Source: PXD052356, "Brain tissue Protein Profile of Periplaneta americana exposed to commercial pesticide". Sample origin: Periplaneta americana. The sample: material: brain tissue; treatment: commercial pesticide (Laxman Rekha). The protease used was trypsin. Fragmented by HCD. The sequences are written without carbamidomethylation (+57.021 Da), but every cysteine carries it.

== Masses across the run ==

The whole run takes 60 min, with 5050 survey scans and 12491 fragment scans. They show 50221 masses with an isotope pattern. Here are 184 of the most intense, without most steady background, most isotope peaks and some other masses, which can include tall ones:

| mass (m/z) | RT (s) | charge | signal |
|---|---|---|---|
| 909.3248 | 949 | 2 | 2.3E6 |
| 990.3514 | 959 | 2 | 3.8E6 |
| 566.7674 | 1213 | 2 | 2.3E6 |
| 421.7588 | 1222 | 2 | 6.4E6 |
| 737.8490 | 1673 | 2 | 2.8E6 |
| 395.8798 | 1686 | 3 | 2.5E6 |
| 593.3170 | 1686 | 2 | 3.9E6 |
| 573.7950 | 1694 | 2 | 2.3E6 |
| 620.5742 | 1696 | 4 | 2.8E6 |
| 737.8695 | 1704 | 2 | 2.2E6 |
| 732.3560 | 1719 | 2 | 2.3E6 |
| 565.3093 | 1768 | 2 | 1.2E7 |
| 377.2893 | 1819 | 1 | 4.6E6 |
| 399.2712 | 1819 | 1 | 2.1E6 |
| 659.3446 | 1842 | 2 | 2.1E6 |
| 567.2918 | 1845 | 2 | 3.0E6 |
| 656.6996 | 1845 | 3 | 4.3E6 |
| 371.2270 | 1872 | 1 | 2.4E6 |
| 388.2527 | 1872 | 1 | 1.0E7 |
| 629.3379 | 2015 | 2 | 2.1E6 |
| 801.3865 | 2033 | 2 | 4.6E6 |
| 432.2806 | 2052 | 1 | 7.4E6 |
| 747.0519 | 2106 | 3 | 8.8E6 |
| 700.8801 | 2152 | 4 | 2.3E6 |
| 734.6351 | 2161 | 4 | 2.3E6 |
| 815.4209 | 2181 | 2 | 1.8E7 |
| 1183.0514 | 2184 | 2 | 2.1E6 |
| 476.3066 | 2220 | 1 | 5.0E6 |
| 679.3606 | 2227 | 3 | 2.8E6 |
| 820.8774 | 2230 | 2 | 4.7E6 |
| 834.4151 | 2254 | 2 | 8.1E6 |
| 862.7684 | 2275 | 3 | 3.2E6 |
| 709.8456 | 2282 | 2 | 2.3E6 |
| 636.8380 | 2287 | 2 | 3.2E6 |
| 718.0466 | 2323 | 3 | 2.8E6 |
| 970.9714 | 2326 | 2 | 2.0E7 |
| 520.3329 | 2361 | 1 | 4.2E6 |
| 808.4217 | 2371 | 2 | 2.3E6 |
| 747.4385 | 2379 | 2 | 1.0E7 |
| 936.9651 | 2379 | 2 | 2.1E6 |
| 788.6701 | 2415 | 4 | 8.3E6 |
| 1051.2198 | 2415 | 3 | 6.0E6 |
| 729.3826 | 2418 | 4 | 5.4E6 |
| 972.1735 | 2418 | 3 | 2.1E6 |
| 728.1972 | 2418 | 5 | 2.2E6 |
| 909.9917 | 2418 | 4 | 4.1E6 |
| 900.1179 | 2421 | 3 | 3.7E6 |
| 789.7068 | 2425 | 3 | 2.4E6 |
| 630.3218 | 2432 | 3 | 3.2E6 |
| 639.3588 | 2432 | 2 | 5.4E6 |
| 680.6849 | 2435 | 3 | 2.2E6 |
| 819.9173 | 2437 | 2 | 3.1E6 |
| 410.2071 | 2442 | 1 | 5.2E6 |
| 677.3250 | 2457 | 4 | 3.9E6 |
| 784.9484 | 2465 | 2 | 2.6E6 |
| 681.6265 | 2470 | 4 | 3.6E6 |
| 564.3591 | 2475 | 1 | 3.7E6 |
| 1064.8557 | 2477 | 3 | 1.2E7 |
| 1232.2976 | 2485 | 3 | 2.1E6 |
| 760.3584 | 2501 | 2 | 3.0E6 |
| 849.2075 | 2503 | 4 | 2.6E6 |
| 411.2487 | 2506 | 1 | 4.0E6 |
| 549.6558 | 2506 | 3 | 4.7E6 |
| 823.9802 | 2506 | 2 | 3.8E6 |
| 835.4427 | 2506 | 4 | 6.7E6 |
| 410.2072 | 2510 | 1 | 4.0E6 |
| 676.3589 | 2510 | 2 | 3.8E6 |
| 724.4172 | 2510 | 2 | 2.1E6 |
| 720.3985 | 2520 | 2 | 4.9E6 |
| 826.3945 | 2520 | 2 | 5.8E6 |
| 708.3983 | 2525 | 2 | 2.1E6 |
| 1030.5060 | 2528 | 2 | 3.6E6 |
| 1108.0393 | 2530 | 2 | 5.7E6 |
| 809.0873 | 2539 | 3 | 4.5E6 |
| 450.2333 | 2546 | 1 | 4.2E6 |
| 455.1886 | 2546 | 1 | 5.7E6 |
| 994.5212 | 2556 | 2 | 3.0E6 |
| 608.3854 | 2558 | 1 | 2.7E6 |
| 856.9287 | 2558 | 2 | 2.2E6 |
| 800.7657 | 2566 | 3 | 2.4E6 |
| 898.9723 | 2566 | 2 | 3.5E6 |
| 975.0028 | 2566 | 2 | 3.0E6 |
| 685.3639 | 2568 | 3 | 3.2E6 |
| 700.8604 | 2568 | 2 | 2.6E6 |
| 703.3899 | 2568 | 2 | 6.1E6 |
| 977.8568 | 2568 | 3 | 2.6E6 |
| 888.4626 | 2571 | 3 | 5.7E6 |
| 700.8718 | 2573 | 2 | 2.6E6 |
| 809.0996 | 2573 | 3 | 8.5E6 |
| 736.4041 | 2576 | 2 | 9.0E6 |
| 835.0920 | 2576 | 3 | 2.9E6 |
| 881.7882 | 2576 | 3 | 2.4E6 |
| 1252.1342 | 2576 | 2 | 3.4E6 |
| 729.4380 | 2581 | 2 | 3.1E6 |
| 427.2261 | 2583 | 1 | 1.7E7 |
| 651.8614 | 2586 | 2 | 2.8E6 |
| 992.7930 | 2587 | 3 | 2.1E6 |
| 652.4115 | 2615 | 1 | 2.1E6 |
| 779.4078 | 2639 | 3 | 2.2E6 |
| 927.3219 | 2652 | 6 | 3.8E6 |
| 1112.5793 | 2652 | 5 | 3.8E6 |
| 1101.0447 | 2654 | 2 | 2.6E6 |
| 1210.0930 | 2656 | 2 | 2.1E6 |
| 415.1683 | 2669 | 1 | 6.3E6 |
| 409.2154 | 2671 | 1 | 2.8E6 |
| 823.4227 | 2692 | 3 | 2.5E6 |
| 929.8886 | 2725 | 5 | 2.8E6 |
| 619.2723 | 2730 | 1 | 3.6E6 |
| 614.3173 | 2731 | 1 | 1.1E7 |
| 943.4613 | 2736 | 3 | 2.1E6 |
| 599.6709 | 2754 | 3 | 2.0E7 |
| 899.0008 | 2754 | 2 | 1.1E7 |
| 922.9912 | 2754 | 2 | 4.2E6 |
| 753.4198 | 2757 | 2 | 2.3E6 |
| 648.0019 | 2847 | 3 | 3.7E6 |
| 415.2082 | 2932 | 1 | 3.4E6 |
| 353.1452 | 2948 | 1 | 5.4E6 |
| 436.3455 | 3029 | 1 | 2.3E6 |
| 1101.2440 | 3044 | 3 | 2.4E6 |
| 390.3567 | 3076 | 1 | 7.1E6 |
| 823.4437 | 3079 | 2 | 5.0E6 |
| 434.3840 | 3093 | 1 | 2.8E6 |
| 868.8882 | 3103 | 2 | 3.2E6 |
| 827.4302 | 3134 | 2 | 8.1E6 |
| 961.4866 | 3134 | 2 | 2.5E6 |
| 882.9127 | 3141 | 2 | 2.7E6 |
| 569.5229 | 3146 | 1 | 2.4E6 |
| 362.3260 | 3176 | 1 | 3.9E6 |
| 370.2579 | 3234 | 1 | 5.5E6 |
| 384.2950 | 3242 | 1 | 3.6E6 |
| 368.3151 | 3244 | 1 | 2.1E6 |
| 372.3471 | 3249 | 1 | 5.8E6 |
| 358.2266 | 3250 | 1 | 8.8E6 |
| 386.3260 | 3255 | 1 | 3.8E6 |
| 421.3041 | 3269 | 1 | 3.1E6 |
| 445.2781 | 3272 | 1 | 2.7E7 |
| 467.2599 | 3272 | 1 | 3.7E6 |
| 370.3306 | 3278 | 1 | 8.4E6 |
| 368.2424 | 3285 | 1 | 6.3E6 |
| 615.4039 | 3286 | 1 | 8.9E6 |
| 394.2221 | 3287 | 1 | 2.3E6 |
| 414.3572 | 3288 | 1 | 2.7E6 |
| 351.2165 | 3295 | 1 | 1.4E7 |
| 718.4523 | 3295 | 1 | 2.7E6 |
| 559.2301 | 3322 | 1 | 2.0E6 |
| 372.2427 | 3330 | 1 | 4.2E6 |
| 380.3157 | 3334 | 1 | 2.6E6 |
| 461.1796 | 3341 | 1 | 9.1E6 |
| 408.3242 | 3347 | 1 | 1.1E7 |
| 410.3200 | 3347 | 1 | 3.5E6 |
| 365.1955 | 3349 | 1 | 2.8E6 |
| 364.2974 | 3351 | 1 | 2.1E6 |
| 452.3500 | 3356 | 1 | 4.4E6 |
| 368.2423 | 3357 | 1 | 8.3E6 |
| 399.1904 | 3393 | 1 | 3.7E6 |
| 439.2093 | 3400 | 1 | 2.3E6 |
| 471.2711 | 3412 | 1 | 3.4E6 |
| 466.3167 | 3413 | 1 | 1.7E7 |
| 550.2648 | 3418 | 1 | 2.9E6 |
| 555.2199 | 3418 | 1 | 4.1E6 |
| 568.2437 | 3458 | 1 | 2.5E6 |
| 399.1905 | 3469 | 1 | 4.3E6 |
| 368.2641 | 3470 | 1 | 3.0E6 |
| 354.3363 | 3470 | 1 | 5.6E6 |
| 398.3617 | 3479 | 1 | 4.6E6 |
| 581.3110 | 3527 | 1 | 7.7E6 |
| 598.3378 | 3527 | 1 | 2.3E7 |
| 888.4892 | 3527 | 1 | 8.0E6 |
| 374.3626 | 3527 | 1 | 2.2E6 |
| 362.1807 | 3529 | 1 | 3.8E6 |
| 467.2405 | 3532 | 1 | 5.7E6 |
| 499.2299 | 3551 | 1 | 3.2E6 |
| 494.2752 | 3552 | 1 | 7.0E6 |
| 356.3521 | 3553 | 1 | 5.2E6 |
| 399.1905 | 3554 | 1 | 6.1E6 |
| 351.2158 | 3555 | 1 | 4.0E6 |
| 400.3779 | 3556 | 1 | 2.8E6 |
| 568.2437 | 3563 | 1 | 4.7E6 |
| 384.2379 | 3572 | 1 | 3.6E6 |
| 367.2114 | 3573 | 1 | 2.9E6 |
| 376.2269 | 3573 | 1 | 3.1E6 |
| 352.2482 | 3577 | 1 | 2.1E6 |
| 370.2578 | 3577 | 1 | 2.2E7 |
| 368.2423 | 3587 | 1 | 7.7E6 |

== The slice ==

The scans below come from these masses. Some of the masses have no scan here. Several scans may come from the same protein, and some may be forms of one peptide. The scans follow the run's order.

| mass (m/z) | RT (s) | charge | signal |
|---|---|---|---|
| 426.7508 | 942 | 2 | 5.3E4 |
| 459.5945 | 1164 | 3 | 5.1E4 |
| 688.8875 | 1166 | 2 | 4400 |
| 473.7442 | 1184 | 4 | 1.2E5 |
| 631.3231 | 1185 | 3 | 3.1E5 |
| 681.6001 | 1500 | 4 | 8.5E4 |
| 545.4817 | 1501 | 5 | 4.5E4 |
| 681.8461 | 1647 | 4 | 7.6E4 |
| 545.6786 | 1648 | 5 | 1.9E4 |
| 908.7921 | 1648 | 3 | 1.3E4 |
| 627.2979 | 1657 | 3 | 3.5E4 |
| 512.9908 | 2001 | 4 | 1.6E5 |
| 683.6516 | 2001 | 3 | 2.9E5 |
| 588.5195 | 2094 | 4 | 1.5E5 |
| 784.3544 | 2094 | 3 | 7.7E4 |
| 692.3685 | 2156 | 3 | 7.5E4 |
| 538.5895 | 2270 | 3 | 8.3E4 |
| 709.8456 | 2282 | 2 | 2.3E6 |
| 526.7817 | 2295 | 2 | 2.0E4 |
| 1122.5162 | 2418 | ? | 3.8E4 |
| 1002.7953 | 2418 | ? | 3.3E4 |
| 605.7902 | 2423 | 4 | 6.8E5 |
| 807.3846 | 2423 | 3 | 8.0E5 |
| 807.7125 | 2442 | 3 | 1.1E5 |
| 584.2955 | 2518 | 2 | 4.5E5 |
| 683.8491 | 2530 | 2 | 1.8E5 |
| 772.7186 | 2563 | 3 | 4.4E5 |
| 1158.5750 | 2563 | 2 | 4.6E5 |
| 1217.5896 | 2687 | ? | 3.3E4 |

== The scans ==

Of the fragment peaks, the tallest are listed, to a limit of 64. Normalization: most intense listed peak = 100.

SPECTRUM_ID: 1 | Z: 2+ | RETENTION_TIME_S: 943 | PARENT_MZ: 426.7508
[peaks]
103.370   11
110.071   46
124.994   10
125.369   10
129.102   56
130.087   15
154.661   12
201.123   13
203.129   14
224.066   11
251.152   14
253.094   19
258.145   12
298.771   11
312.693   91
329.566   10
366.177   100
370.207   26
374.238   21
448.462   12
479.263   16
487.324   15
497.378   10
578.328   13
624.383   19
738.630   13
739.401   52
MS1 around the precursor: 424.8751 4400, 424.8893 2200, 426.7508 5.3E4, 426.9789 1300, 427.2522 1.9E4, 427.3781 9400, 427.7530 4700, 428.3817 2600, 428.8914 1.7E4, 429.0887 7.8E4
Ions assigned:
y3 +VQK: 374.238
y4 +I: 487.324
y5 +H: 624.383
y5(2+): 312.693
y6 +D: 739.401
y6(2+): 370.207
b3 +IDH: 366.177
b4 +I: 479.263
b5 +V: 578.328
y1-18: 129.102
y1-17: 130.087
y2-17: 258.145
a2: 201.123
int DH: 253.094
imm(H): 110.071
Ranking:
1) IDHIVQK - 85%

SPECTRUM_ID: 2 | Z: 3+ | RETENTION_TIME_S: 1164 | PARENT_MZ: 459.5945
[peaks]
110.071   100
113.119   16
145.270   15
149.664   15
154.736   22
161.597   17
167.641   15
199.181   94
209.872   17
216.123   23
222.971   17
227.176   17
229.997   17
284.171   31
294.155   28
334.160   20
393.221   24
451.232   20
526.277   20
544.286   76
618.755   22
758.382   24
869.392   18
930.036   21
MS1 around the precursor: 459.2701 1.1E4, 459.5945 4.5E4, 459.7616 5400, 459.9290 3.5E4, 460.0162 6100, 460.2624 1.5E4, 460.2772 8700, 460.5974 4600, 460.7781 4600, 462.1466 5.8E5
Ions assigned:
y2 +HK: 284.171
y4 +PY: 544.286
y6 +VD: 758.382
b2 +LL: 227.176
y4-18: 526.277
a2: 199.181
int VGH: 294.155
int VGHV: 393.221
int HVVD: 451.232
imm(H): 110.071
Ranking:
1) LLVGHVVDPYHK - 90%

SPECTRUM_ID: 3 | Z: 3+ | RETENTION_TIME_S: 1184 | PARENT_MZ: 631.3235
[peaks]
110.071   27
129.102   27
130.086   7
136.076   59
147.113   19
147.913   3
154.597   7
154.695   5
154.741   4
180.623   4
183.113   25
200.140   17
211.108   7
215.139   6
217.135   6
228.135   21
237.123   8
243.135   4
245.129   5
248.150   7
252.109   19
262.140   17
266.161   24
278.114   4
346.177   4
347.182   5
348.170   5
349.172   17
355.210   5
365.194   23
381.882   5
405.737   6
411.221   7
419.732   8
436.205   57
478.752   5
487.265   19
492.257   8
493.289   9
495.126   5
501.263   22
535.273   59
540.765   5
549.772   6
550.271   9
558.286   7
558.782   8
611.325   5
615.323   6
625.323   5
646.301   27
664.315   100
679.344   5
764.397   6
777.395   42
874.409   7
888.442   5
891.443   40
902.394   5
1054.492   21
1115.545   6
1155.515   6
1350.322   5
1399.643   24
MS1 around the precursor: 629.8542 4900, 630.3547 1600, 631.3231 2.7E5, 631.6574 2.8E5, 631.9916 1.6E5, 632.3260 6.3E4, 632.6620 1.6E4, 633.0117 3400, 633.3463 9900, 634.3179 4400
Ions assigned:
y1 +K: 147.113
y2 +D: 262.140
y3 +S: 349.172
y4 +S: 436.205
y5 +V: 535.273
y6 +E: 664.315
y7 +I: 777.395
y8 +N: 891.443
b2 +LN: 228.135
b3 +H: 365.194
b4 +K: 493.289
b7(2+) +PFT: 419.732
b8(2+) +Y: 501.263
b9(2+) +N: 558.286
b11(2+) +IE: 679.344
y1-18: 129.102
y1-17: 130.086
y6-18: 646.301
y8-17: 874.409
b2-17: 211.108
b3-18: 347.182
b3-17: 348.170
b7-17(2+): 411.221
b8-18(2+): 492.257
b9-17(2+): 549.772
a2: 200.140
precursor-18(3+): 625.323
int IE-28: 215.139
int PF-28: 217.135
int IE: 243.135
int PF: 245.129
int NH: 252.109
int HK: 266.161
int YN: 278.114
int PFT: 346.177
imm(H): 110.071
imm(Y): 136.076
Ranking:
1) LNHKPFTYNIEVSSDK - 99%

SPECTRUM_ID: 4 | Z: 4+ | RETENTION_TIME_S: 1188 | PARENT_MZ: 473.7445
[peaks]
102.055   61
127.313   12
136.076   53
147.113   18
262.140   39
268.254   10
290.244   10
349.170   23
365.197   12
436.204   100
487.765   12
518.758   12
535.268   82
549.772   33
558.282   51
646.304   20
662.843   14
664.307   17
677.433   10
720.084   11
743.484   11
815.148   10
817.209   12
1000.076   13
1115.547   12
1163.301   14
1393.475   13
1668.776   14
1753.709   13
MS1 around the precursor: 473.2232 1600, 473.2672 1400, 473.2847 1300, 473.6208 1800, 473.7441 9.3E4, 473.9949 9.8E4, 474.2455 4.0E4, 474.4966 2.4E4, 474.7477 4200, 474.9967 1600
The same neutral mass as scan 3, in a different charge state and at about the same time. Recurring here: that scan's b3, b9(2+), y1, y2, y3, y4, y5 and y6.
Ions assigned:
y1 +K: 147.113
y2 +D: 262.140
y3 +S: 349.170
y4 +S: 436.204
y5 +V: 535.268
y6 +E: 664.307
b3 +LNH: 365.197
b9: 1115.547
b9(2+): 558.282
y6-18: 646.304
y9-18(2+): 518.758
b9-17(2+): 549.772
imm(E): 102.055
imm(Y): 136.076
Ranking:
1) LNHKPFTYNIEVSSDK - 99%

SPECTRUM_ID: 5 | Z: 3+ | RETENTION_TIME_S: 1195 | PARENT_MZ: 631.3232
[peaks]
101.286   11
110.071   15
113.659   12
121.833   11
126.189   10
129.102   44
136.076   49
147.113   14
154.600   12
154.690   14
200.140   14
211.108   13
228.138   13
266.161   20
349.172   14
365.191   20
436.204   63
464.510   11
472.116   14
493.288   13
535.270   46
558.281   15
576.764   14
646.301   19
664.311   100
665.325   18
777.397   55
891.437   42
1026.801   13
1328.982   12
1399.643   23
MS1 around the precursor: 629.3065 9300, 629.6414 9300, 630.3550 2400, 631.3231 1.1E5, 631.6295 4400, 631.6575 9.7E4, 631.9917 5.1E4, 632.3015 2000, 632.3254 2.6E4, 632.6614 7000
Same precursor as scan 3 and at about the same time. Recurring here: scan 3's b9(2+), y1, y3, y4, y5, y6, y7 and y8.
Ions assigned:
y1 +K: 147.113
y3 +SD: 349.172
y4 +S: 436.204
y5 +V: 535.270
y6 +E: 664.311
y7 +I: 777.397
y8 +N: 891.437
b2 +LN: 228.138
b3 +H: 365.191
b4 +K: 493.288
b9(2+): 558.281
y1-18: 129.102
y6-18: 646.301
b2-17: 211.108
a2: 200.140
int HK: 266.161
imm(H): 110.071
imm(Y): 136.076
Ranking:
1) LNHKPFTYNIEVSSDK - 99%

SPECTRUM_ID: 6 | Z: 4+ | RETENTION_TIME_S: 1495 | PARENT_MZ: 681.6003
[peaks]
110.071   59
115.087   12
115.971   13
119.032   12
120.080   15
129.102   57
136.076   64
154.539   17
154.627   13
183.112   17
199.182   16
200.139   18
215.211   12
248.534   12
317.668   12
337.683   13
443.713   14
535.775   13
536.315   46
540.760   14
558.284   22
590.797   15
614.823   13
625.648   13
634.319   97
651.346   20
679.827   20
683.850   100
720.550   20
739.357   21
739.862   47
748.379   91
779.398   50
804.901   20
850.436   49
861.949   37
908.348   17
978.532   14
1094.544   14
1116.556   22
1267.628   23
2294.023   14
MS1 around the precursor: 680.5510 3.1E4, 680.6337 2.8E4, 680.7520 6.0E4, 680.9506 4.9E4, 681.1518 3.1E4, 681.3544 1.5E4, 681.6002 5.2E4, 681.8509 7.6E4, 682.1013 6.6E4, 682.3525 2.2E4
Compared with scan 4, the neutral mass is about 831.42 Da heavier. Shared peaks include that scan's b9(2+). Shifted by that mass: that scan's y1 to 978.532 (y8 here), y4 to 1267.628 (y11 here).
Ions assigned:
y4: 536.315
y5 +D: 651.346
y6 +Q: 779.398
y7 +A: 850.436
y8 +K: 978.532
y10(2+) +SD: 590.797
y11 +S: 1267.628
y11(2+): 634.319
y12(2+) +V: 683.850
y13(2+) +E: 748.379
y14(2+) +I: 804.901
y15(2+) +N: 861.949
b9(2+): 558.284
b10(2+) +I: 614.823
b19(2+): 1094.544
y5-17(2+): 317.668
y13-18(2+): 739.357
y13-17(2+): 739.862
a2: 200.139
imm(H): 110.071
imm(F): 120.080
imm(Y): 136.076
Ranking:
1) LNHKPFTYNIEVSSDKAQDVYVR - 99%

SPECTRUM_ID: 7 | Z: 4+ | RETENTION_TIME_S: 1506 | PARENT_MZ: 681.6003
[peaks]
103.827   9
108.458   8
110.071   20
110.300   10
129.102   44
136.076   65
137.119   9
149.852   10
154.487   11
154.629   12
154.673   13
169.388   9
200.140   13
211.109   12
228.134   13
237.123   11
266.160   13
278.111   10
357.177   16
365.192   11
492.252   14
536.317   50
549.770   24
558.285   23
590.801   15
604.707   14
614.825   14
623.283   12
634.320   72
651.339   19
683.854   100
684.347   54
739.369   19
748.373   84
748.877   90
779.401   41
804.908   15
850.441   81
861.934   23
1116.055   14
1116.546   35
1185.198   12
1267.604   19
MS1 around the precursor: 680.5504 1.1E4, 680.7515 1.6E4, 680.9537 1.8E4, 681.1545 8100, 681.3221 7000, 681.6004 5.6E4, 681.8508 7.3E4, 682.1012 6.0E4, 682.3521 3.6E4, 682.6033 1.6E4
The same precursor as scan 6 and at about the same time. Recurring here: scan 6's y7, y10(2+), y11, y11(2+), y12(2+), y13(2+), y14(2+) and y15(2+).
Ions assigned:
y4: 536.317
y5 +D: 651.339
y6 +Q: 779.401
y7 +A: 850.441
y10(2+) +SDK: 590.801
y11 +S: 1267.604
y11(2+): 634.320
y12(2+) +V: 683.854
y13(2+) +E: 748.373
y14(2+) +I: 804.908
y15(2+) +N: 861.934
y19(2+): 1116.055
b2 +LN: 228.134
b3 +H: 365.192
b9(2+): 558.285
b10(2+) +I: 614.825
y13-18(2+): 739.369
b2-17: 211.109
b8-18(2+): 492.252
b9-17(2+): 549.770
a2: 200.140
int HK: 266.160
int YN: 278.111
int NIE: 357.177
int PFTYN: 623.283
imm(H): 110.071
imm(Y): 136.076
y13(2+) 13C: 748.877
Ranking:
1) LNHKPFTYNIEVSSDKAQDVYVR - 99%

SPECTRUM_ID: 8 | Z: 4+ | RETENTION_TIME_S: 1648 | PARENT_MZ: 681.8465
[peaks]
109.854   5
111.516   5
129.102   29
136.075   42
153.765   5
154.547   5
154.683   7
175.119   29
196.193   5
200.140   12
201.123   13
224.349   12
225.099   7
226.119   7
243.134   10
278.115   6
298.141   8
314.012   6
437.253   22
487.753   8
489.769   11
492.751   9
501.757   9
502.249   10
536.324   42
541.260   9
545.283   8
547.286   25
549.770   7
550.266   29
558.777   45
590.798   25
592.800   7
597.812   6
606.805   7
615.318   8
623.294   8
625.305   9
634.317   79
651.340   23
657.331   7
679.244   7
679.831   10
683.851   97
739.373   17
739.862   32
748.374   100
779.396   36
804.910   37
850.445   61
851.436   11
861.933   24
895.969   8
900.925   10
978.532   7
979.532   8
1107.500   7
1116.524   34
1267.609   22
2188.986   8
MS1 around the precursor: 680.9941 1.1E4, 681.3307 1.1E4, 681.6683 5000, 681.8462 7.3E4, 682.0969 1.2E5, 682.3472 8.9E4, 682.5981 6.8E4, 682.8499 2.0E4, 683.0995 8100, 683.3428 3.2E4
Against scan 6, the neutral mass is about 0.98 Da heavier. Recurring here: scan 6's y8, y10(2+), y11, y11(2+), y12(2+), y13(2+), y14(2+) and y15(2+). Shifted by that mass, divided by the ion's charge: that scan's b9(2+) to 558.777, b10(2+) to 615.318.
Ions assigned:
y1 +R: 175.119
y3 +YV: 437.253
y4 +V: 536.324
y5 +D: 651.340
y6 +Q: 779.396
y7 +A: 850.445
y8 +K: 978.532
y8(2+): 489.769
y9(2+) +D: 547.286
y10(2+) +S: 590.798
y11 +S: 1267.609
y11(2+): 634.317
y12(2+) +V: 683.851
y13(2+) +E: 748.374
y14(2+) +I: 804.910
y15(2+) +N: 861.933
b8(2+): 501.757
b9(2+) +N: 558.777
b10(2+) +I: 615.318
b11(2+) +E: 679.831
y11-18(2+): 625.305
y13-18(2+): 739.373
y13-17(2+): 739.862
b8-18(2+): 492.751
b9-18(2+): 549.770
b9-17(2+): 550.266
b10-17(2+): 606.805
a2: 201.123
int KA: 200.140
int IE: 243.134
int YN: 278.115
imm(Y): 136.075
y8 13C: 979.532
Ranking:
1) LN[Deamidated]HKPFTYNIEVSSDKAQDVYVR - 85%

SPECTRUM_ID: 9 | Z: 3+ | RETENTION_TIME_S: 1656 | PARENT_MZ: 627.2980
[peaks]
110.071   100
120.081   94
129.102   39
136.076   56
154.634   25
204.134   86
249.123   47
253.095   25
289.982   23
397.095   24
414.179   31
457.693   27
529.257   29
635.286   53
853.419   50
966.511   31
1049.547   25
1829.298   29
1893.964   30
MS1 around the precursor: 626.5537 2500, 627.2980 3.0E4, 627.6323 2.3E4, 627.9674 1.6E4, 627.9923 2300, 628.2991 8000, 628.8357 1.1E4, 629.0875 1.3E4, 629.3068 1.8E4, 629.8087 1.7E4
Ions assigned:
y2 +GK: 204.134
y8: 853.419
y9 +L: 966.511
b3 +FEH: 414.179
b7(2+): 457.693
b11(2+): 635.286
y1-18: 129.102
a2: 249.123
imm(H): 110.071
imm(F): 120.081
imm(Y): 136.076
Ranking:
1) FEHFEHSLGNAMYLGK - 45%
2) FEHFEHSLGNAMYIGK - 45%

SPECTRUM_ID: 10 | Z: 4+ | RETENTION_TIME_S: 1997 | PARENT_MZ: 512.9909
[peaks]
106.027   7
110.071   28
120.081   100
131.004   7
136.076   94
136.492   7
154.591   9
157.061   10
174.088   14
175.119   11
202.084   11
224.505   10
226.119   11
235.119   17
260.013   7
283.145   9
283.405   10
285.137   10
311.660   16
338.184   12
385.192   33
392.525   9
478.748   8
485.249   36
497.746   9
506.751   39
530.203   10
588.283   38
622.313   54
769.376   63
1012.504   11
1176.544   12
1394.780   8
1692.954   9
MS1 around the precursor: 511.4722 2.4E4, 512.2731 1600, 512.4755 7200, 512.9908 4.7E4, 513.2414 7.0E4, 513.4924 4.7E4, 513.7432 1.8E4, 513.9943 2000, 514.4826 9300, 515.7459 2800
Ions assigned:
y1 +R: 175.119
y2 +Y: 338.184
y3 +F: 485.249
y4 +H: 622.313
y4(2+): 311.660
y5 +F: 769.376
y5(2+): 385.192
y8 +GSV: 1012.504
y8(2+): 506.751
y9(2+) +Y: 588.283
y9(3+): 392.525
b2 +NS: 202.084
y8-18(2+): 497.746
a2: 174.088
int PH: 235.119
int FH: 285.137
imm(H): 110.071
imm(F): 120.081
imm(Y): 136.076
Ranking:
1) NSPHQYFYGSVFHFYR - 99%

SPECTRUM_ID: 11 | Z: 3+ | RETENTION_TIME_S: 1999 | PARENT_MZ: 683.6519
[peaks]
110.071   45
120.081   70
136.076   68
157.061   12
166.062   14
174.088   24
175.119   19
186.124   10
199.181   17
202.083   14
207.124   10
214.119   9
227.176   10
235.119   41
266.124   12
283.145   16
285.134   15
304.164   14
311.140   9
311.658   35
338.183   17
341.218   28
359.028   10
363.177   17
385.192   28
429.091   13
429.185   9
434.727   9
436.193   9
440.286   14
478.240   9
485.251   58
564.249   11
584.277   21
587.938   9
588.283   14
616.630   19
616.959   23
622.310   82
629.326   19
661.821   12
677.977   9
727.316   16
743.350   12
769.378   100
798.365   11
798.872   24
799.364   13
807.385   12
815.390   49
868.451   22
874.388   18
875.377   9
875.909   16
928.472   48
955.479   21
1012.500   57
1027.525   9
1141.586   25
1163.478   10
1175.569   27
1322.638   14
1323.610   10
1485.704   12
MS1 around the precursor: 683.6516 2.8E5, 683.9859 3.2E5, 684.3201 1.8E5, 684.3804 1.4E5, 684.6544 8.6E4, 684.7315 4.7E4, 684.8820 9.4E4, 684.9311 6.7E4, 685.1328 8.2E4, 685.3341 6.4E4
Same neutral mass as scan 10, at another charge and at about the same time. Shared peaks include that scan's y2, y3, y4, y4(2+), y5, y5(2+), y8 and y9(2+).
Ions assigned:
y1 +R: 175.119
y2 +Y: 338.183
y3 +F: 485.251
y4 +H: 622.310
y4(2+): 311.658
y5 +F: 769.378
y5(2+): 385.192
y6 +V: 868.451
y6(2+): 434.727
y7 +S: 955.479
y7(2+): 478.240
y8 +G: 1012.500
y9 +Y: 1175.569
y9(2+): 588.283
y10 +F: 1322.638
y10(2+): 661.821
y11 +Y: 1485.704
y11(2+): 743.350
y12(2+) +Q: 807.385
y13(2+) +H: 875.909
y13(3+): 584.277
y14(3+) +P: 616.630
b2 +NS: 202.083
b4 +PH: 436.193
b5 +Q: 564.249
b6 +Y: 727.316
b7 +F: 874.388
y12-17(2+): 798.872
b7-17(2+): 429.185
a2: 174.088
precursor-17(3+): 677.977
int PH-28: 207.124
int PH: 235.119
int HQ: 266.124
int YF-28: 283.145
int FH: 285.134
int YF: 311.140
int PHQ: 363.177
imm(H): 110.071
imm(F): 120.081
imm(Y): 136.076
y14(3+) 13C: 616.959
Ranking:
1) NSPHQYFYGSVFHFYR - 99%

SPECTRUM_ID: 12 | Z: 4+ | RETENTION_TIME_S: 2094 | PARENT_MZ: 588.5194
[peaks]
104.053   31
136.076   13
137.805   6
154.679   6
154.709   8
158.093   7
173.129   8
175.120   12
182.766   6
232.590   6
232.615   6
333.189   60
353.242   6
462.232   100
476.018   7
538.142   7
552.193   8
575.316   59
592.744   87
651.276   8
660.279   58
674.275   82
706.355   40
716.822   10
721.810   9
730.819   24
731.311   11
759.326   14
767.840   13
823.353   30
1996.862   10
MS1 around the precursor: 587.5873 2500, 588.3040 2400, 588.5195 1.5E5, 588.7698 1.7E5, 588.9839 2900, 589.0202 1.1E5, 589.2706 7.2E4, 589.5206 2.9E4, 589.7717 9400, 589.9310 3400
Ions assigned:
y1 +R: 175.120
y3 +GT: 333.189
y4 +E: 462.232
y5 +I: 575.316
y6 +M: 706.355
b10(2+): 592.744
b11(2+) +Y: 674.275
b12(2+) +L: 730.819
b13(2+) +G: 759.326
b14(2+) +Q: 823.353
y1-17: 158.093
b12-18(2+): 721.810
a2: 173.129
imm(M): 104.053
imm(Y): 136.076
Ranking:
1) SLYHDQHGMDYLGQMIEGTR - 90%

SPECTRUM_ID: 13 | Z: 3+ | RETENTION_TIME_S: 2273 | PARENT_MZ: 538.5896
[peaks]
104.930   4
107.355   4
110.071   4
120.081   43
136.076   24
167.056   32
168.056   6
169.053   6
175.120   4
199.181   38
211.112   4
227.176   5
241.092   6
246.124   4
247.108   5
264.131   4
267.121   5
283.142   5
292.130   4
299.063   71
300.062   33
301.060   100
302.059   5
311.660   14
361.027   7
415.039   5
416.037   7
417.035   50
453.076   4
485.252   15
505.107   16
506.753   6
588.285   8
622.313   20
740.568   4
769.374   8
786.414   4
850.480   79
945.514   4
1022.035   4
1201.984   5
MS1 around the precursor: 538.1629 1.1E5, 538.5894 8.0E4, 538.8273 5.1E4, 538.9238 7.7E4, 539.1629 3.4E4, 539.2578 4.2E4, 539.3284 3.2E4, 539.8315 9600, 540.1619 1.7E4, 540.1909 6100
Compared with scan 11, this peptide measures about 435.19 Da lighter. Shared peaks include scan 11's y1, y3, y4, y4(2+), y5 and y9(2+). Shifted by that mass: scan 11's b6 to 292.130 (b2 here).
Ions assigned:
y1 +R: 175.120
y3 +FY: 485.252
y4 +H: 622.313
y4(2+): 311.660
y5 +F: 769.374
y8(2+) +GSV: 506.753
y9(2+) +Y: 588.285
b2 +QY: 292.130
a2: 264.131
imm(H): 110.071
imm(F): 120.081
imm(Y): 136.076
Ranking:
1) QYFYGSVFHFYR - 95%

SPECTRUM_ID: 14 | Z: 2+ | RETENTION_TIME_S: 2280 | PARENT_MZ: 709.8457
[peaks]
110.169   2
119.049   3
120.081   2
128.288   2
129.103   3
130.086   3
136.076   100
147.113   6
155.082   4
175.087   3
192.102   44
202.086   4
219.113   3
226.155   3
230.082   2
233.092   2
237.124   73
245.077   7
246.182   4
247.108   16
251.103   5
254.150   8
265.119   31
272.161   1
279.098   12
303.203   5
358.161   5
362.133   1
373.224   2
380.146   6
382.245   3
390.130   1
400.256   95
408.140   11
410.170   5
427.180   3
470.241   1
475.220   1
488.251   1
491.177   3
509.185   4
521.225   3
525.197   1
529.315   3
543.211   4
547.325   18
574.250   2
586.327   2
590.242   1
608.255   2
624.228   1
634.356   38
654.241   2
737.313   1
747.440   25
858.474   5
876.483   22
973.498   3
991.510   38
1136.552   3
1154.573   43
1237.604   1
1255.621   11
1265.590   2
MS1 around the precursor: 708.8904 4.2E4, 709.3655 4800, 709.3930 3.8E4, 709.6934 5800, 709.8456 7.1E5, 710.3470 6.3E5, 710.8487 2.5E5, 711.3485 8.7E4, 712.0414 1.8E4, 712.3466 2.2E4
Ions assigned:
y1 +K: 147.113
y2 +V: 246.182
y3 +G: 303.203
y4 +P: 400.256
y5 +F: 547.325
y6 +S: 634.356
y7 +L: 747.440
y8 +E: 876.483
y9 +D: 991.510
y10 +Y: 1154.573
y11 +T: 1255.621
b2 +YT: 265.119
b4 +YD: 543.211
y1-18: 129.103
y1-17: 130.086
y4-18: 382.245
y8-18: 858.474
y9-18: 973.498
y10-18: 1136.552
y11-18: 1237.604
b2-18: 247.108
b3-18: 410.170
b4-18: 525.197
b5-18: 654.241
a2: 237.124
int PG: 155.082
int DE: 245.077
int YD-28: 251.103
int PGV: 254.150
int YD: 279.098
int DEL: 358.161
int TYD-18: 362.133
int TYD: 380.146
int YDE-18: 390.130
int YDE: 408.140
int TYDE: 509.185
int YDEL: 521.225
imm(F): 120.081
imm(Y): 136.076
Ranking:
1) YTYDELSFPGVK - 99%

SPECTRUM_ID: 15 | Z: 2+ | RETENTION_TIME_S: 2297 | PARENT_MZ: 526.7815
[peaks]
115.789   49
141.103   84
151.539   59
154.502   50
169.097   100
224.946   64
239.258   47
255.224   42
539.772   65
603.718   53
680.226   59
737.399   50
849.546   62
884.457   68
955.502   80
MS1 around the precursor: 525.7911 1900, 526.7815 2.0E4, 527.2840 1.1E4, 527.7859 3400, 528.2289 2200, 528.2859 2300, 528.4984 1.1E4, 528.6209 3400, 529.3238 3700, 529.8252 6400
Ions assigned:
y5: 737.399
y6 +F: 884.457
y7 +A: 955.502
b2 +PA: 169.097
a2: 141.103
Ranking:
1) PAFYQLWK - 80%

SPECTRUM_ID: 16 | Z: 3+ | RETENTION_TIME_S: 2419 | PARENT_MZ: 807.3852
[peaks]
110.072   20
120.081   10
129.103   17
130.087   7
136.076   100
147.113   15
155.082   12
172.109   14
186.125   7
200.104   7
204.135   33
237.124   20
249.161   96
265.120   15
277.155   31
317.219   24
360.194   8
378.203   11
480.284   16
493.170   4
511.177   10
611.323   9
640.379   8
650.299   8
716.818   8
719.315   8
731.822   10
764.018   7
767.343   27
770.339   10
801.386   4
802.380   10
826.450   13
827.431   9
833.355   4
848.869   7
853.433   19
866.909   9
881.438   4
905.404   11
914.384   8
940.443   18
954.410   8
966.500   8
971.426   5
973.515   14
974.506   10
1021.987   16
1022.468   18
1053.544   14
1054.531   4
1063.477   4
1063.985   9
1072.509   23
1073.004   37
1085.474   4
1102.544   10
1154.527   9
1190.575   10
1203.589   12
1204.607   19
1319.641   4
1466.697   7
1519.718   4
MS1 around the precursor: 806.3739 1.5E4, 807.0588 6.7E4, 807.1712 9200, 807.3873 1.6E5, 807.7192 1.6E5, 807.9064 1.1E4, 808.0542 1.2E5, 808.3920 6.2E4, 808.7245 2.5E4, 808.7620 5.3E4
Ions assigned:
y1 +K: 147.113
y2 +G: 204.135
y3 +L: 317.219
y4 +Y: 480.284
y5 +M: 611.323
y8 +GNA: 853.433
y9 +L: 966.500
y10 +S: 1053.544
y12 +EH: 1319.641
y13 +F: 1466.697
y14(2+) +H: 802.380
y15(2+) +E: 866.909
y16(2+) +F: 940.443
y17(2+) +Y: 1021.987
y18(2+) +T: 1072.509
b2 +LY: 277.155
b3 +T: 378.203
b15(2+): 905.404
y1-18: 129.103
y1-17: 130.087
y2-18: 186.125
y18-18(2+): 1063.477
y18-17(2+): 1063.985
b3-18: 360.194
a2: 249.161
precursor-18(3+): 801.386
int YT-28: 237.124
int YT: 265.120
imm(H): 110.072
imm(F): 120.081
imm(Y): 136.076
y18(2+) 13C: 1073.004
Ranking:
1) LYTYFEHFEHSLGNAMYLGK - 50%
2) LYTYFEHFEHSLGNAMYIGK - 50%

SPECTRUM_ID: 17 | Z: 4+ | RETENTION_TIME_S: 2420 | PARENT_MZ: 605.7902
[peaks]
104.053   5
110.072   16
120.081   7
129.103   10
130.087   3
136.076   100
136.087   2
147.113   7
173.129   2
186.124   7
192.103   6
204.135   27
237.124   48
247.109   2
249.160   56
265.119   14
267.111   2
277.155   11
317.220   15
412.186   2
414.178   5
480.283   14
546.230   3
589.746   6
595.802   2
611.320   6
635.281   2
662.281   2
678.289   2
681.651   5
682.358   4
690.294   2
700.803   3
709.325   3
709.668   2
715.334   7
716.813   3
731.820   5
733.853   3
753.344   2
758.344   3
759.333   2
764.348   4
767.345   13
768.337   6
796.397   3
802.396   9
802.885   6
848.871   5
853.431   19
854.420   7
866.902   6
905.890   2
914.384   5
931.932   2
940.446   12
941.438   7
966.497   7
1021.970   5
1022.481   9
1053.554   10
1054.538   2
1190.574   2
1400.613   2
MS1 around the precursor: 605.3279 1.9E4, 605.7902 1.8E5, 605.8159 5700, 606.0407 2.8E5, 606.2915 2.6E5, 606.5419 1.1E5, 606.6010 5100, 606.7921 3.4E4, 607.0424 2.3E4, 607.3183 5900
Ions assigned:
y1 +K: 147.113
y2 +G: 204.135
y3 +L: 317.220
y4 +Y: 480.283
y5 +M: 611.320
y6 +A: 682.358
y7 +N: 796.397
y8 +G: 853.431
y9 +L: 966.497
y10 +S: 1053.554
y11(2+) +H: 595.802
y13(2+) +FE: 733.853
y14(2+) +H: 802.396
y15(2+) +E: 866.902
y16(2+) +F: 940.446
y17(2+) +Y: 1021.970
y17(3+): 681.651
y18(3+) +T: 715.334
b2 +LY: 277.155
y1-18: 129.103
y1-17: 130.087
y2-18: 186.124
y16-17(2+): 931.932
a2: 249.160
int YT-28: 237.124
int YT-18: 247.109
int YT: 265.119
int TYF: 412.186
int FEH: 414.178
imm(M): 104.053
imm(H): 110.072
imm(F): 120.081
imm(Y): 136.076
Ranking:
1) LYTYFEHFEHSLGNAMYLGK - 50%
2) LYTYFEHFEHSLGNAMYIGK - 50%

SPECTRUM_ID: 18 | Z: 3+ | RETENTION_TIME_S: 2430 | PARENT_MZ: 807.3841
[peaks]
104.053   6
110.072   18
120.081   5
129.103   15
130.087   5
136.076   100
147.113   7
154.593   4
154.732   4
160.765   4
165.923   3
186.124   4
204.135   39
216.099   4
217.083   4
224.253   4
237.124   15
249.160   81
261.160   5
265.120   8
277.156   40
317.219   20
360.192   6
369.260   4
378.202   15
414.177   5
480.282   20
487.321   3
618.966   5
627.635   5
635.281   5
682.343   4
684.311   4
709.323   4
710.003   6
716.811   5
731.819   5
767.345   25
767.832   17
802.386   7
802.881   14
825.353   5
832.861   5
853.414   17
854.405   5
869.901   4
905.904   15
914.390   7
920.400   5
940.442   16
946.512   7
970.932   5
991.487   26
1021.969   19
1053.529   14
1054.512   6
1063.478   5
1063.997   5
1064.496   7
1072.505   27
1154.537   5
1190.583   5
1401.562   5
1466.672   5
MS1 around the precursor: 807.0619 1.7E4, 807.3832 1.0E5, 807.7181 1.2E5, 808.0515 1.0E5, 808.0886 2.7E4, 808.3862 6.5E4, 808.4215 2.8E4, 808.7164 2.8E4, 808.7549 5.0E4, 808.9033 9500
Ions assigned:
y1 +K: 147.113
y2 +G: 204.135
y3 +L: 317.219
y4 +Y: 480.282
y8: 853.414
y10 +SL: 1053.529
y11 +H: 1190.583
y14(2+) +HFE: 802.386
y16(2+) +FE: 940.442
y17(2+) +Y: 1021.969
y18(2+) +T: 1072.505
b2 +LY: 277.156
b3 +T: 378.202
b10(2+): 684.311
b14(2+): 869.901
b16(2+) +AM: 970.932
y1-18: 129.103
y1-17: 130.087
y2-18: 186.124
y18-18(2+): 1063.478
y18-17(2+): 1063.997
b3-18: 360.192
a2: 249.160
int YT-28: 237.124
int YT: 265.120
int FEH: 414.177
imm(M): 104.053
imm(H): 110.072
imm(F): 120.081
imm(Y): 136.076
y18-17(2+) 13C: 1064.496
Ranking:
1) LYTYFEHFEHSLGNAMYLGK - 50%
2) LYTYFEHFEHSLGNAMYIGK - 50%

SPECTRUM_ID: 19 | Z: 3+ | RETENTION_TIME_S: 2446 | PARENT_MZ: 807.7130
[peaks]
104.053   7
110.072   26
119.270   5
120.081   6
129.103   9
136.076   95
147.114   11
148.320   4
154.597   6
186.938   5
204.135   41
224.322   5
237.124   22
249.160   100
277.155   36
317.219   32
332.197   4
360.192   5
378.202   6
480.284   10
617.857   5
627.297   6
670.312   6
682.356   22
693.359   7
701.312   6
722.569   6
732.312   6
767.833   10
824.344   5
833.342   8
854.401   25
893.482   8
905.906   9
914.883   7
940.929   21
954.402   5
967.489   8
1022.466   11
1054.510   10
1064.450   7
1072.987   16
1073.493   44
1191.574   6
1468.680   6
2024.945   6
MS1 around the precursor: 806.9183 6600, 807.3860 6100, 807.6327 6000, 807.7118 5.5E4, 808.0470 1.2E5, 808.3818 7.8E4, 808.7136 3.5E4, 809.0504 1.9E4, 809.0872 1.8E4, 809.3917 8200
Ions assigned:
y1 +K: 147.114
y2 +G: 204.135
y3 +L: 317.219
y4 +Y: 480.284
y6 +AM: 682.356
y8 +GN[Deamidated]: 854.401
y9 +L: 967.489
y10 +S: 1054.510
y11 +H: 1191.574
y16(2+): 940.929
y17(2+) +Y: 1022.466
y18(2+) +T: 1072.987
b2 +LY: 277.155
b3 +T: 378.202
b15(2+): 905.906
y1-18: 129.103
b3-18: 360.192
b5-18: 670.312
a2: 249.160
imm(M): 104.053
imm(H): 110.072
imm(F): 120.081
imm(Y): 136.076
Ranking:
1) LYTYFEHFEHSLGN[Deamidated]AMYLGK - 50%
2) LYTYFEHFEHSLGN[Deamidated]AMYIGK - 50%

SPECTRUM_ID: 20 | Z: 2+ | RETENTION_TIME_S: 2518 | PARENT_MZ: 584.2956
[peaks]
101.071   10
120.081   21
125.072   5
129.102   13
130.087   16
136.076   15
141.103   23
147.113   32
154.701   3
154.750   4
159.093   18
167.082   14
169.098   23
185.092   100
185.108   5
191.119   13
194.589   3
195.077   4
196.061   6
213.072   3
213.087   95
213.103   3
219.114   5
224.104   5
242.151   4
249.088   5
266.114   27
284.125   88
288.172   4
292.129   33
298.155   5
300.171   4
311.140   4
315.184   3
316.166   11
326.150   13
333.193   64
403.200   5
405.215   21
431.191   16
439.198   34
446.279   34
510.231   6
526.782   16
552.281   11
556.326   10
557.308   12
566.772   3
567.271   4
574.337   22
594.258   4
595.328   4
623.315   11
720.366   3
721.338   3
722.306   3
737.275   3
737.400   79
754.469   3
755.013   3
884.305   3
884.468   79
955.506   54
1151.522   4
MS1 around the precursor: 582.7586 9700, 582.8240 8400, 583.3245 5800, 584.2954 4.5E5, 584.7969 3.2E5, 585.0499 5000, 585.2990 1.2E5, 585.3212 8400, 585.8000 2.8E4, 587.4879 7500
Ions assigned:
y1 +K: 147.113
y2 +W: 333.193
y3 +L: 446.279
y4 +Q: 574.337
y5 +Y: 737.400
y6 +F: 884.468
y7 +A: 955.506
y8(2+) +P: 526.782
b2 +DP: 213.087
b3 +A: 284.125
b4 +F: 431.191
b5 +Y: 594.258
y1-18: 129.102
y1-17: 130.087
y2-18: 315.184
y2-17: 316.166
y4-18: 556.326
y4-17: 557.308
y5-17: 720.366
b2-18: 195.077
b3-18: 266.114
a2: 185.092
a4: 403.200
int PA-28: 141.103
int PA: 169.098
int AF-28: 191.119
int AF: 219.114
int QL: 242.151
int YQ: 292.129
int LW: 300.171
int FY: 311.140
int YQL: 405.215
int FYQ: 439.198
int FYQL: 552.281
imm(Q): 101.071
imm(F): 120.081
imm(Y): 136.076
imm(W): 159.093
Ranking:
1) DPAFYQLWK - 99%

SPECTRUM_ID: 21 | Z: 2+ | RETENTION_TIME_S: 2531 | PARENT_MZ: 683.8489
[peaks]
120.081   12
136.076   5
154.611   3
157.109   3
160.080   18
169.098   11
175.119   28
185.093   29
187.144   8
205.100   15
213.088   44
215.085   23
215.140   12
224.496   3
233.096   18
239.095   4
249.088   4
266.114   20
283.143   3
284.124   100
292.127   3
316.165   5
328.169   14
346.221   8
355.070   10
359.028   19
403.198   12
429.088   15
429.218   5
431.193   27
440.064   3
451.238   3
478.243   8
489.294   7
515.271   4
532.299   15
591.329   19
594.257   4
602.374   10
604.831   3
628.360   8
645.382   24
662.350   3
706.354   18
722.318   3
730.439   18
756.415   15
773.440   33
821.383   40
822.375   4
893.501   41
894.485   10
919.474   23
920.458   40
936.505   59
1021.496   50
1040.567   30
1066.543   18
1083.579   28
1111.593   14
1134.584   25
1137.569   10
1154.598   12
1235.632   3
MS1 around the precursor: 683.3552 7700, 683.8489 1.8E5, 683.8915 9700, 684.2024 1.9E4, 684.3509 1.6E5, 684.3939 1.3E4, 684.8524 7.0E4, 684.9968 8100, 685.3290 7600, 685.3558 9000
Against scan 20, the neutral mass is about 199.11 Da heavier. Recurring here: that scan's b2, b3, b4 and b5. Shifted by that mass: scan 20's y1 to 346.221 (y2 here), y2 to 532.299 (y3 here), y3 to 645.382 (y4 here), y4 to 773.440 (y5 here), y5 to 936.505 (y6 here).
Ions assigned:
y1 +R: 175.119
y2 +K[Carbamyl]: 346.221
y3 +W: 532.299
y4 +L: 645.382
y5 +Q: 773.440
y6 +Y: 936.505
y7 +F: 1083.579
b2 +DP: 213.088
b3 +A: 284.124
b4 +F: 431.193
b5 +Y: 594.257
b6 +Q: 722.318
y1-18: 157.109
y3-17: 515.271
y4-17: 628.360
y5-17: 756.415
y6-17: 919.474
y7-17: 1066.543
b3-18: 266.114
a2: 185.093
a4: 403.198
int PA: 169.098
int YQ: 292.127
int PAF: 316.165
imm(F): 120.081
imm(Y): 136.076
Ranking:
1) DPAFYQLWK[Carbamyl]R - 90%

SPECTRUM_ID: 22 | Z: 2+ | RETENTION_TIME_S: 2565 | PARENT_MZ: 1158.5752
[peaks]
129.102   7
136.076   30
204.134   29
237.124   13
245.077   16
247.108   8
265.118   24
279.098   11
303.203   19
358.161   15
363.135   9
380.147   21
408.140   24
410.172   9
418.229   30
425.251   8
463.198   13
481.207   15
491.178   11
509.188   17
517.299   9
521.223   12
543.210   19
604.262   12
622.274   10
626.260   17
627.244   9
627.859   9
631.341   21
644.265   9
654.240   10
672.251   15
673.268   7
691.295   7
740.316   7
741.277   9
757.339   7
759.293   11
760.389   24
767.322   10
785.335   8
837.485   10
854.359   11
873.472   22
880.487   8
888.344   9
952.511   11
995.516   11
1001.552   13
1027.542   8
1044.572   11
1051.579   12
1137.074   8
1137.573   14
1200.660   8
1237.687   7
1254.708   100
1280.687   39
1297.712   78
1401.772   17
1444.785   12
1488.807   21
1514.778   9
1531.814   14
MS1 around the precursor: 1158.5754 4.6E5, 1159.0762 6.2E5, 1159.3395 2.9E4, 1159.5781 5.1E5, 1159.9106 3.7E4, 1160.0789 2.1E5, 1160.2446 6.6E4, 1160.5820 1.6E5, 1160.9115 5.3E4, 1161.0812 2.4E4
Relative to scan 14, the neutral mass is about 897.46 Da heavier. Recurring here: that scan's b2 and b4. Moved by the same mass: scan 14's y1 to 1044.572 (y9 here), y3 to 1200.660 (y11 here), y4 to 1297.712 (y12 here), y5 to 1444.785 (y13 here), y6 to 1531.814 (y14 here).
Ions assigned:
y2 +GK: 204.134
y3 +V: 303.203
y4 +D: 418.229
y5 +V: 517.299
y6 +N: 631.341
y7 +E: 760.389
y8 +I: 873.472
y9 +K[Carbamyl]: 1044.572
y11 +GV: 1200.660
y12 +P: 1297.712
y13 +F: 1444.785
y14 +S: 1531.814
b2 +YT: 265.118
b4 +YD: 543.210
b5 +E: 672.251
b6 +L: 785.335
y1-18: 129.102
y9-17: 1027.542
y12-17: 1280.687
y14-17: 1514.778
b2-18: 247.108
b3-18: 410.172
b5-18: 654.240
b6-18: 767.322
b7-18: 854.359
a2: 237.124
a6: 757.339
int DE: 245.077
int YD: 279.098
int DEL: 358.161
int TYD: 380.147
int YDE: 408.140
int PGVK[Carbamyl]: 425.251
int TYDE: 509.188
int YDEL: 521.223
imm(Y): 136.076
Ranking:
1) YTYDELSFPGVK[Carbamyl]IENVDVGK - 90%

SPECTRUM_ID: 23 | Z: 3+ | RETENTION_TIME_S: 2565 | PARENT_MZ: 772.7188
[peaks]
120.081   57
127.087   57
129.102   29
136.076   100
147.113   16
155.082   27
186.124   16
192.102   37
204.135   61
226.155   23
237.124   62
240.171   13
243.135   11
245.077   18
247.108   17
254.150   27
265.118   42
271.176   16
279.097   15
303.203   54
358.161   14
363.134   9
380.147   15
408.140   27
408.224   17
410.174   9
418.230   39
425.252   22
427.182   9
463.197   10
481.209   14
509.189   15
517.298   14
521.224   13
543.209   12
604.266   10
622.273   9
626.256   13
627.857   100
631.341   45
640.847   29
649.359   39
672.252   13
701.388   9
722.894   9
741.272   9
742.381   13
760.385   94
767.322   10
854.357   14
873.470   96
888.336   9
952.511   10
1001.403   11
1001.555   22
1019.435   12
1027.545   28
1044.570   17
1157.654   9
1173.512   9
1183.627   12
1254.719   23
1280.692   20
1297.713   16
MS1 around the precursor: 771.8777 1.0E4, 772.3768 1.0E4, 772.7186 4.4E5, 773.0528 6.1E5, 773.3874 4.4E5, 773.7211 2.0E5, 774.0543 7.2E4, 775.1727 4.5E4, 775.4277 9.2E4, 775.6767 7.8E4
The same neutral mass as scan 22, at another charge and at about the same time. Shared peaks include that scan's y3, y4, y5, y6, y7, y8, y9 and y12.
Ions assigned:
y1 +K: 147.113
y2 +G: 204.135
y3 +V: 303.203
y4 +D: 418.230
y5 +V: 517.298
y6 +N: 631.341
y7 +E: 760.385
y8 +I: 873.470
y9 +K[Carbamyl]: 1044.570
y12 +PGV: 1297.713
y12(2+): 649.359
y13(2+) +F: 722.894
b2 +YT: 265.118
b4 +YD: 543.209
b5 +E: 672.252
b8 +LSF: 1019.435
b10 +PG: 1173.512
y1-18: 129.102
y2-18: 186.124
y7-18: 742.381
y9-17: 1027.545
y11-17: 1183.627
y12-17: 1280.692
y12-17(2+): 640.847
b2-18: 247.108
b3-18: 410.174
b6-18: 767.322
b7-18: 854.357
a2: 237.124
int PG-28: 127.087
int PG: 155.082
int EL: 243.135
int DE: 245.077
int PGV: 254.150
int VK[Carbamyl]: 271.176
int YD: 279.097
int DEL: 358.161
int TYD: 380.147
int YDE: 408.140
int PGVK[Carbamyl]: 425.252
int TYDE: 509.189
int YDEL: 521.224
imm(F): 120.081
imm(Y): 136.076
Ranking:
1) YTYDELSFPGVK[Carbamyl]IENVDVGK - 90%

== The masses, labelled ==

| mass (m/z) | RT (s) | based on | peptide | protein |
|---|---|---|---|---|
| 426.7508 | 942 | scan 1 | IDHIVQK | Uncharacterized protein (A0ABQ8SW38) |
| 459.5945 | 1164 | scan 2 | LLVGHVVDPYHK | Uncharacterized protein (A0ABQ8SW38) |
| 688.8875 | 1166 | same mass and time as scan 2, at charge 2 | LLVGHVVDPYHK | Uncharacterized protein (A0ABQ8SW38) |
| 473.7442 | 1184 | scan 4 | LNHKPFTYNIEVSSDK | Uncharacterized protein (A0ABQ8SW38) |
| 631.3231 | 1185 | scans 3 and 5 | LNHKPFTYNIEVSSDK | Uncharacterized protein (A0ABQ8SW38) |
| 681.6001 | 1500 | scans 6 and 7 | LNHKPFTYNIEVSSDKAQDVYVR | Uncharacterized protein (A0ABQ8SW38) |
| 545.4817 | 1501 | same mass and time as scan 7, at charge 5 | LNHKPFTYNIEVSSDKAQDVYVR | Uncharacterized protein (A0ABQ8SW38) |
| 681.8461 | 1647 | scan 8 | LN[Deamidated]HKPFTYNIEVSSDKAQDVYVR | Uncharacterized protein (A0ABQ8SW38) |
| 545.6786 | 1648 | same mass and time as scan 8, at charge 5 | LN[Deamidated]HKPFTYNIEVSSDKAQDVYVR | Uncharacterized protein (A0ABQ8SW38) |
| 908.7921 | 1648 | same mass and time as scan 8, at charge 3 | LN[Deamidated]HKPFTYNIEVSSDKAQDVYVR | Uncharacterized protein (A0ABQ8SW38) |
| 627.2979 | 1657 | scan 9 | FEHFEHSLGNAMYLGK (I or L uncertain) | Uncharacterized protein (A0ABQ8SW38) |
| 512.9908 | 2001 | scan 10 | NSPHQYFYGSVFHFYR | Uncharacterized protein (A0ABQ8SW38) |
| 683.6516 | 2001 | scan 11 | NSPHQYFYGSVFHFYR | Uncharacterized protein (A0ABQ8SW38) |
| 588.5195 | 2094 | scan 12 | SLYHDQHGMDYLGQMIEGTR | Uncharacterized protein (A0ABQ8SW38) |
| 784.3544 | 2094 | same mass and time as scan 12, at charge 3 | SLYHDQHGMDYLGQMIEGTR | Uncharacterized protein (A0ABQ8SW38) |
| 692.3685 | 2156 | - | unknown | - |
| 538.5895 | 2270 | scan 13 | QYFYGSVFHFYR | Uncharacterized protein (A0ABQ8SW38) |
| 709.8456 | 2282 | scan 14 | YTYDELSFPGVK | Uncharacterized protein (A0ABQ8SW38) |
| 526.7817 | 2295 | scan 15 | PAFYQLWK (uncertain) | Uncharacterized protein (A0ABQ8SW38), if the peptide is right |
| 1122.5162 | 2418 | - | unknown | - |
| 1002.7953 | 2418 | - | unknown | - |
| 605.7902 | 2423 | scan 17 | LYTYFEHFEHSLGNAMYLGK (I or L uncertain) | Uncharacterized protein (A0ABQ8SW38) |
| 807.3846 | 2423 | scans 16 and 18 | LYTYFEHFEHSLGNAMYLGK (I or L uncertain) | Uncharacterized protein (A0ABQ8SW38) |
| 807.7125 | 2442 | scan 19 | LYTYFEHFEHSLGN[Deamidated]AMYLGK (I or L uncertain) | Uncharacterized protein (A0ABQ8SW38) |
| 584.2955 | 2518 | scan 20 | DPAFYQLWK | Uncharacterized protein (A0ABQ8SW38) |
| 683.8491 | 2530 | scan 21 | DPAFYQLWK[Carbamyl]R | Uncharacterized protein (A0ABQ8SW38) |
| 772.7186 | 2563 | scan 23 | YTYDELSFPGVK[Carbamyl]IENVDVGK | Uncharacterized protein (A0ABQ8SW38) |
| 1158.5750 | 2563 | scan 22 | YTYDELSFPGVK[Carbamyl]IENVDVGK | Uncharacterized protein (A0ABQ8SW38) |
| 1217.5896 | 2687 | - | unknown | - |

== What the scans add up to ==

- Scans 1, 2, 3, 4, 5, 6, 7, 8, 9, 10, 11, 12, 13, 14, 16, 17, 18, 19, 20, 21, 22 and 23: 13 peptides of Uncharacterized protein (ANN_14359, A0ABQ8SW38). These scans cover residues 318-365, 382-398, 406-445 and 461-483 of its 664 residues. Scan 15 may belong here too.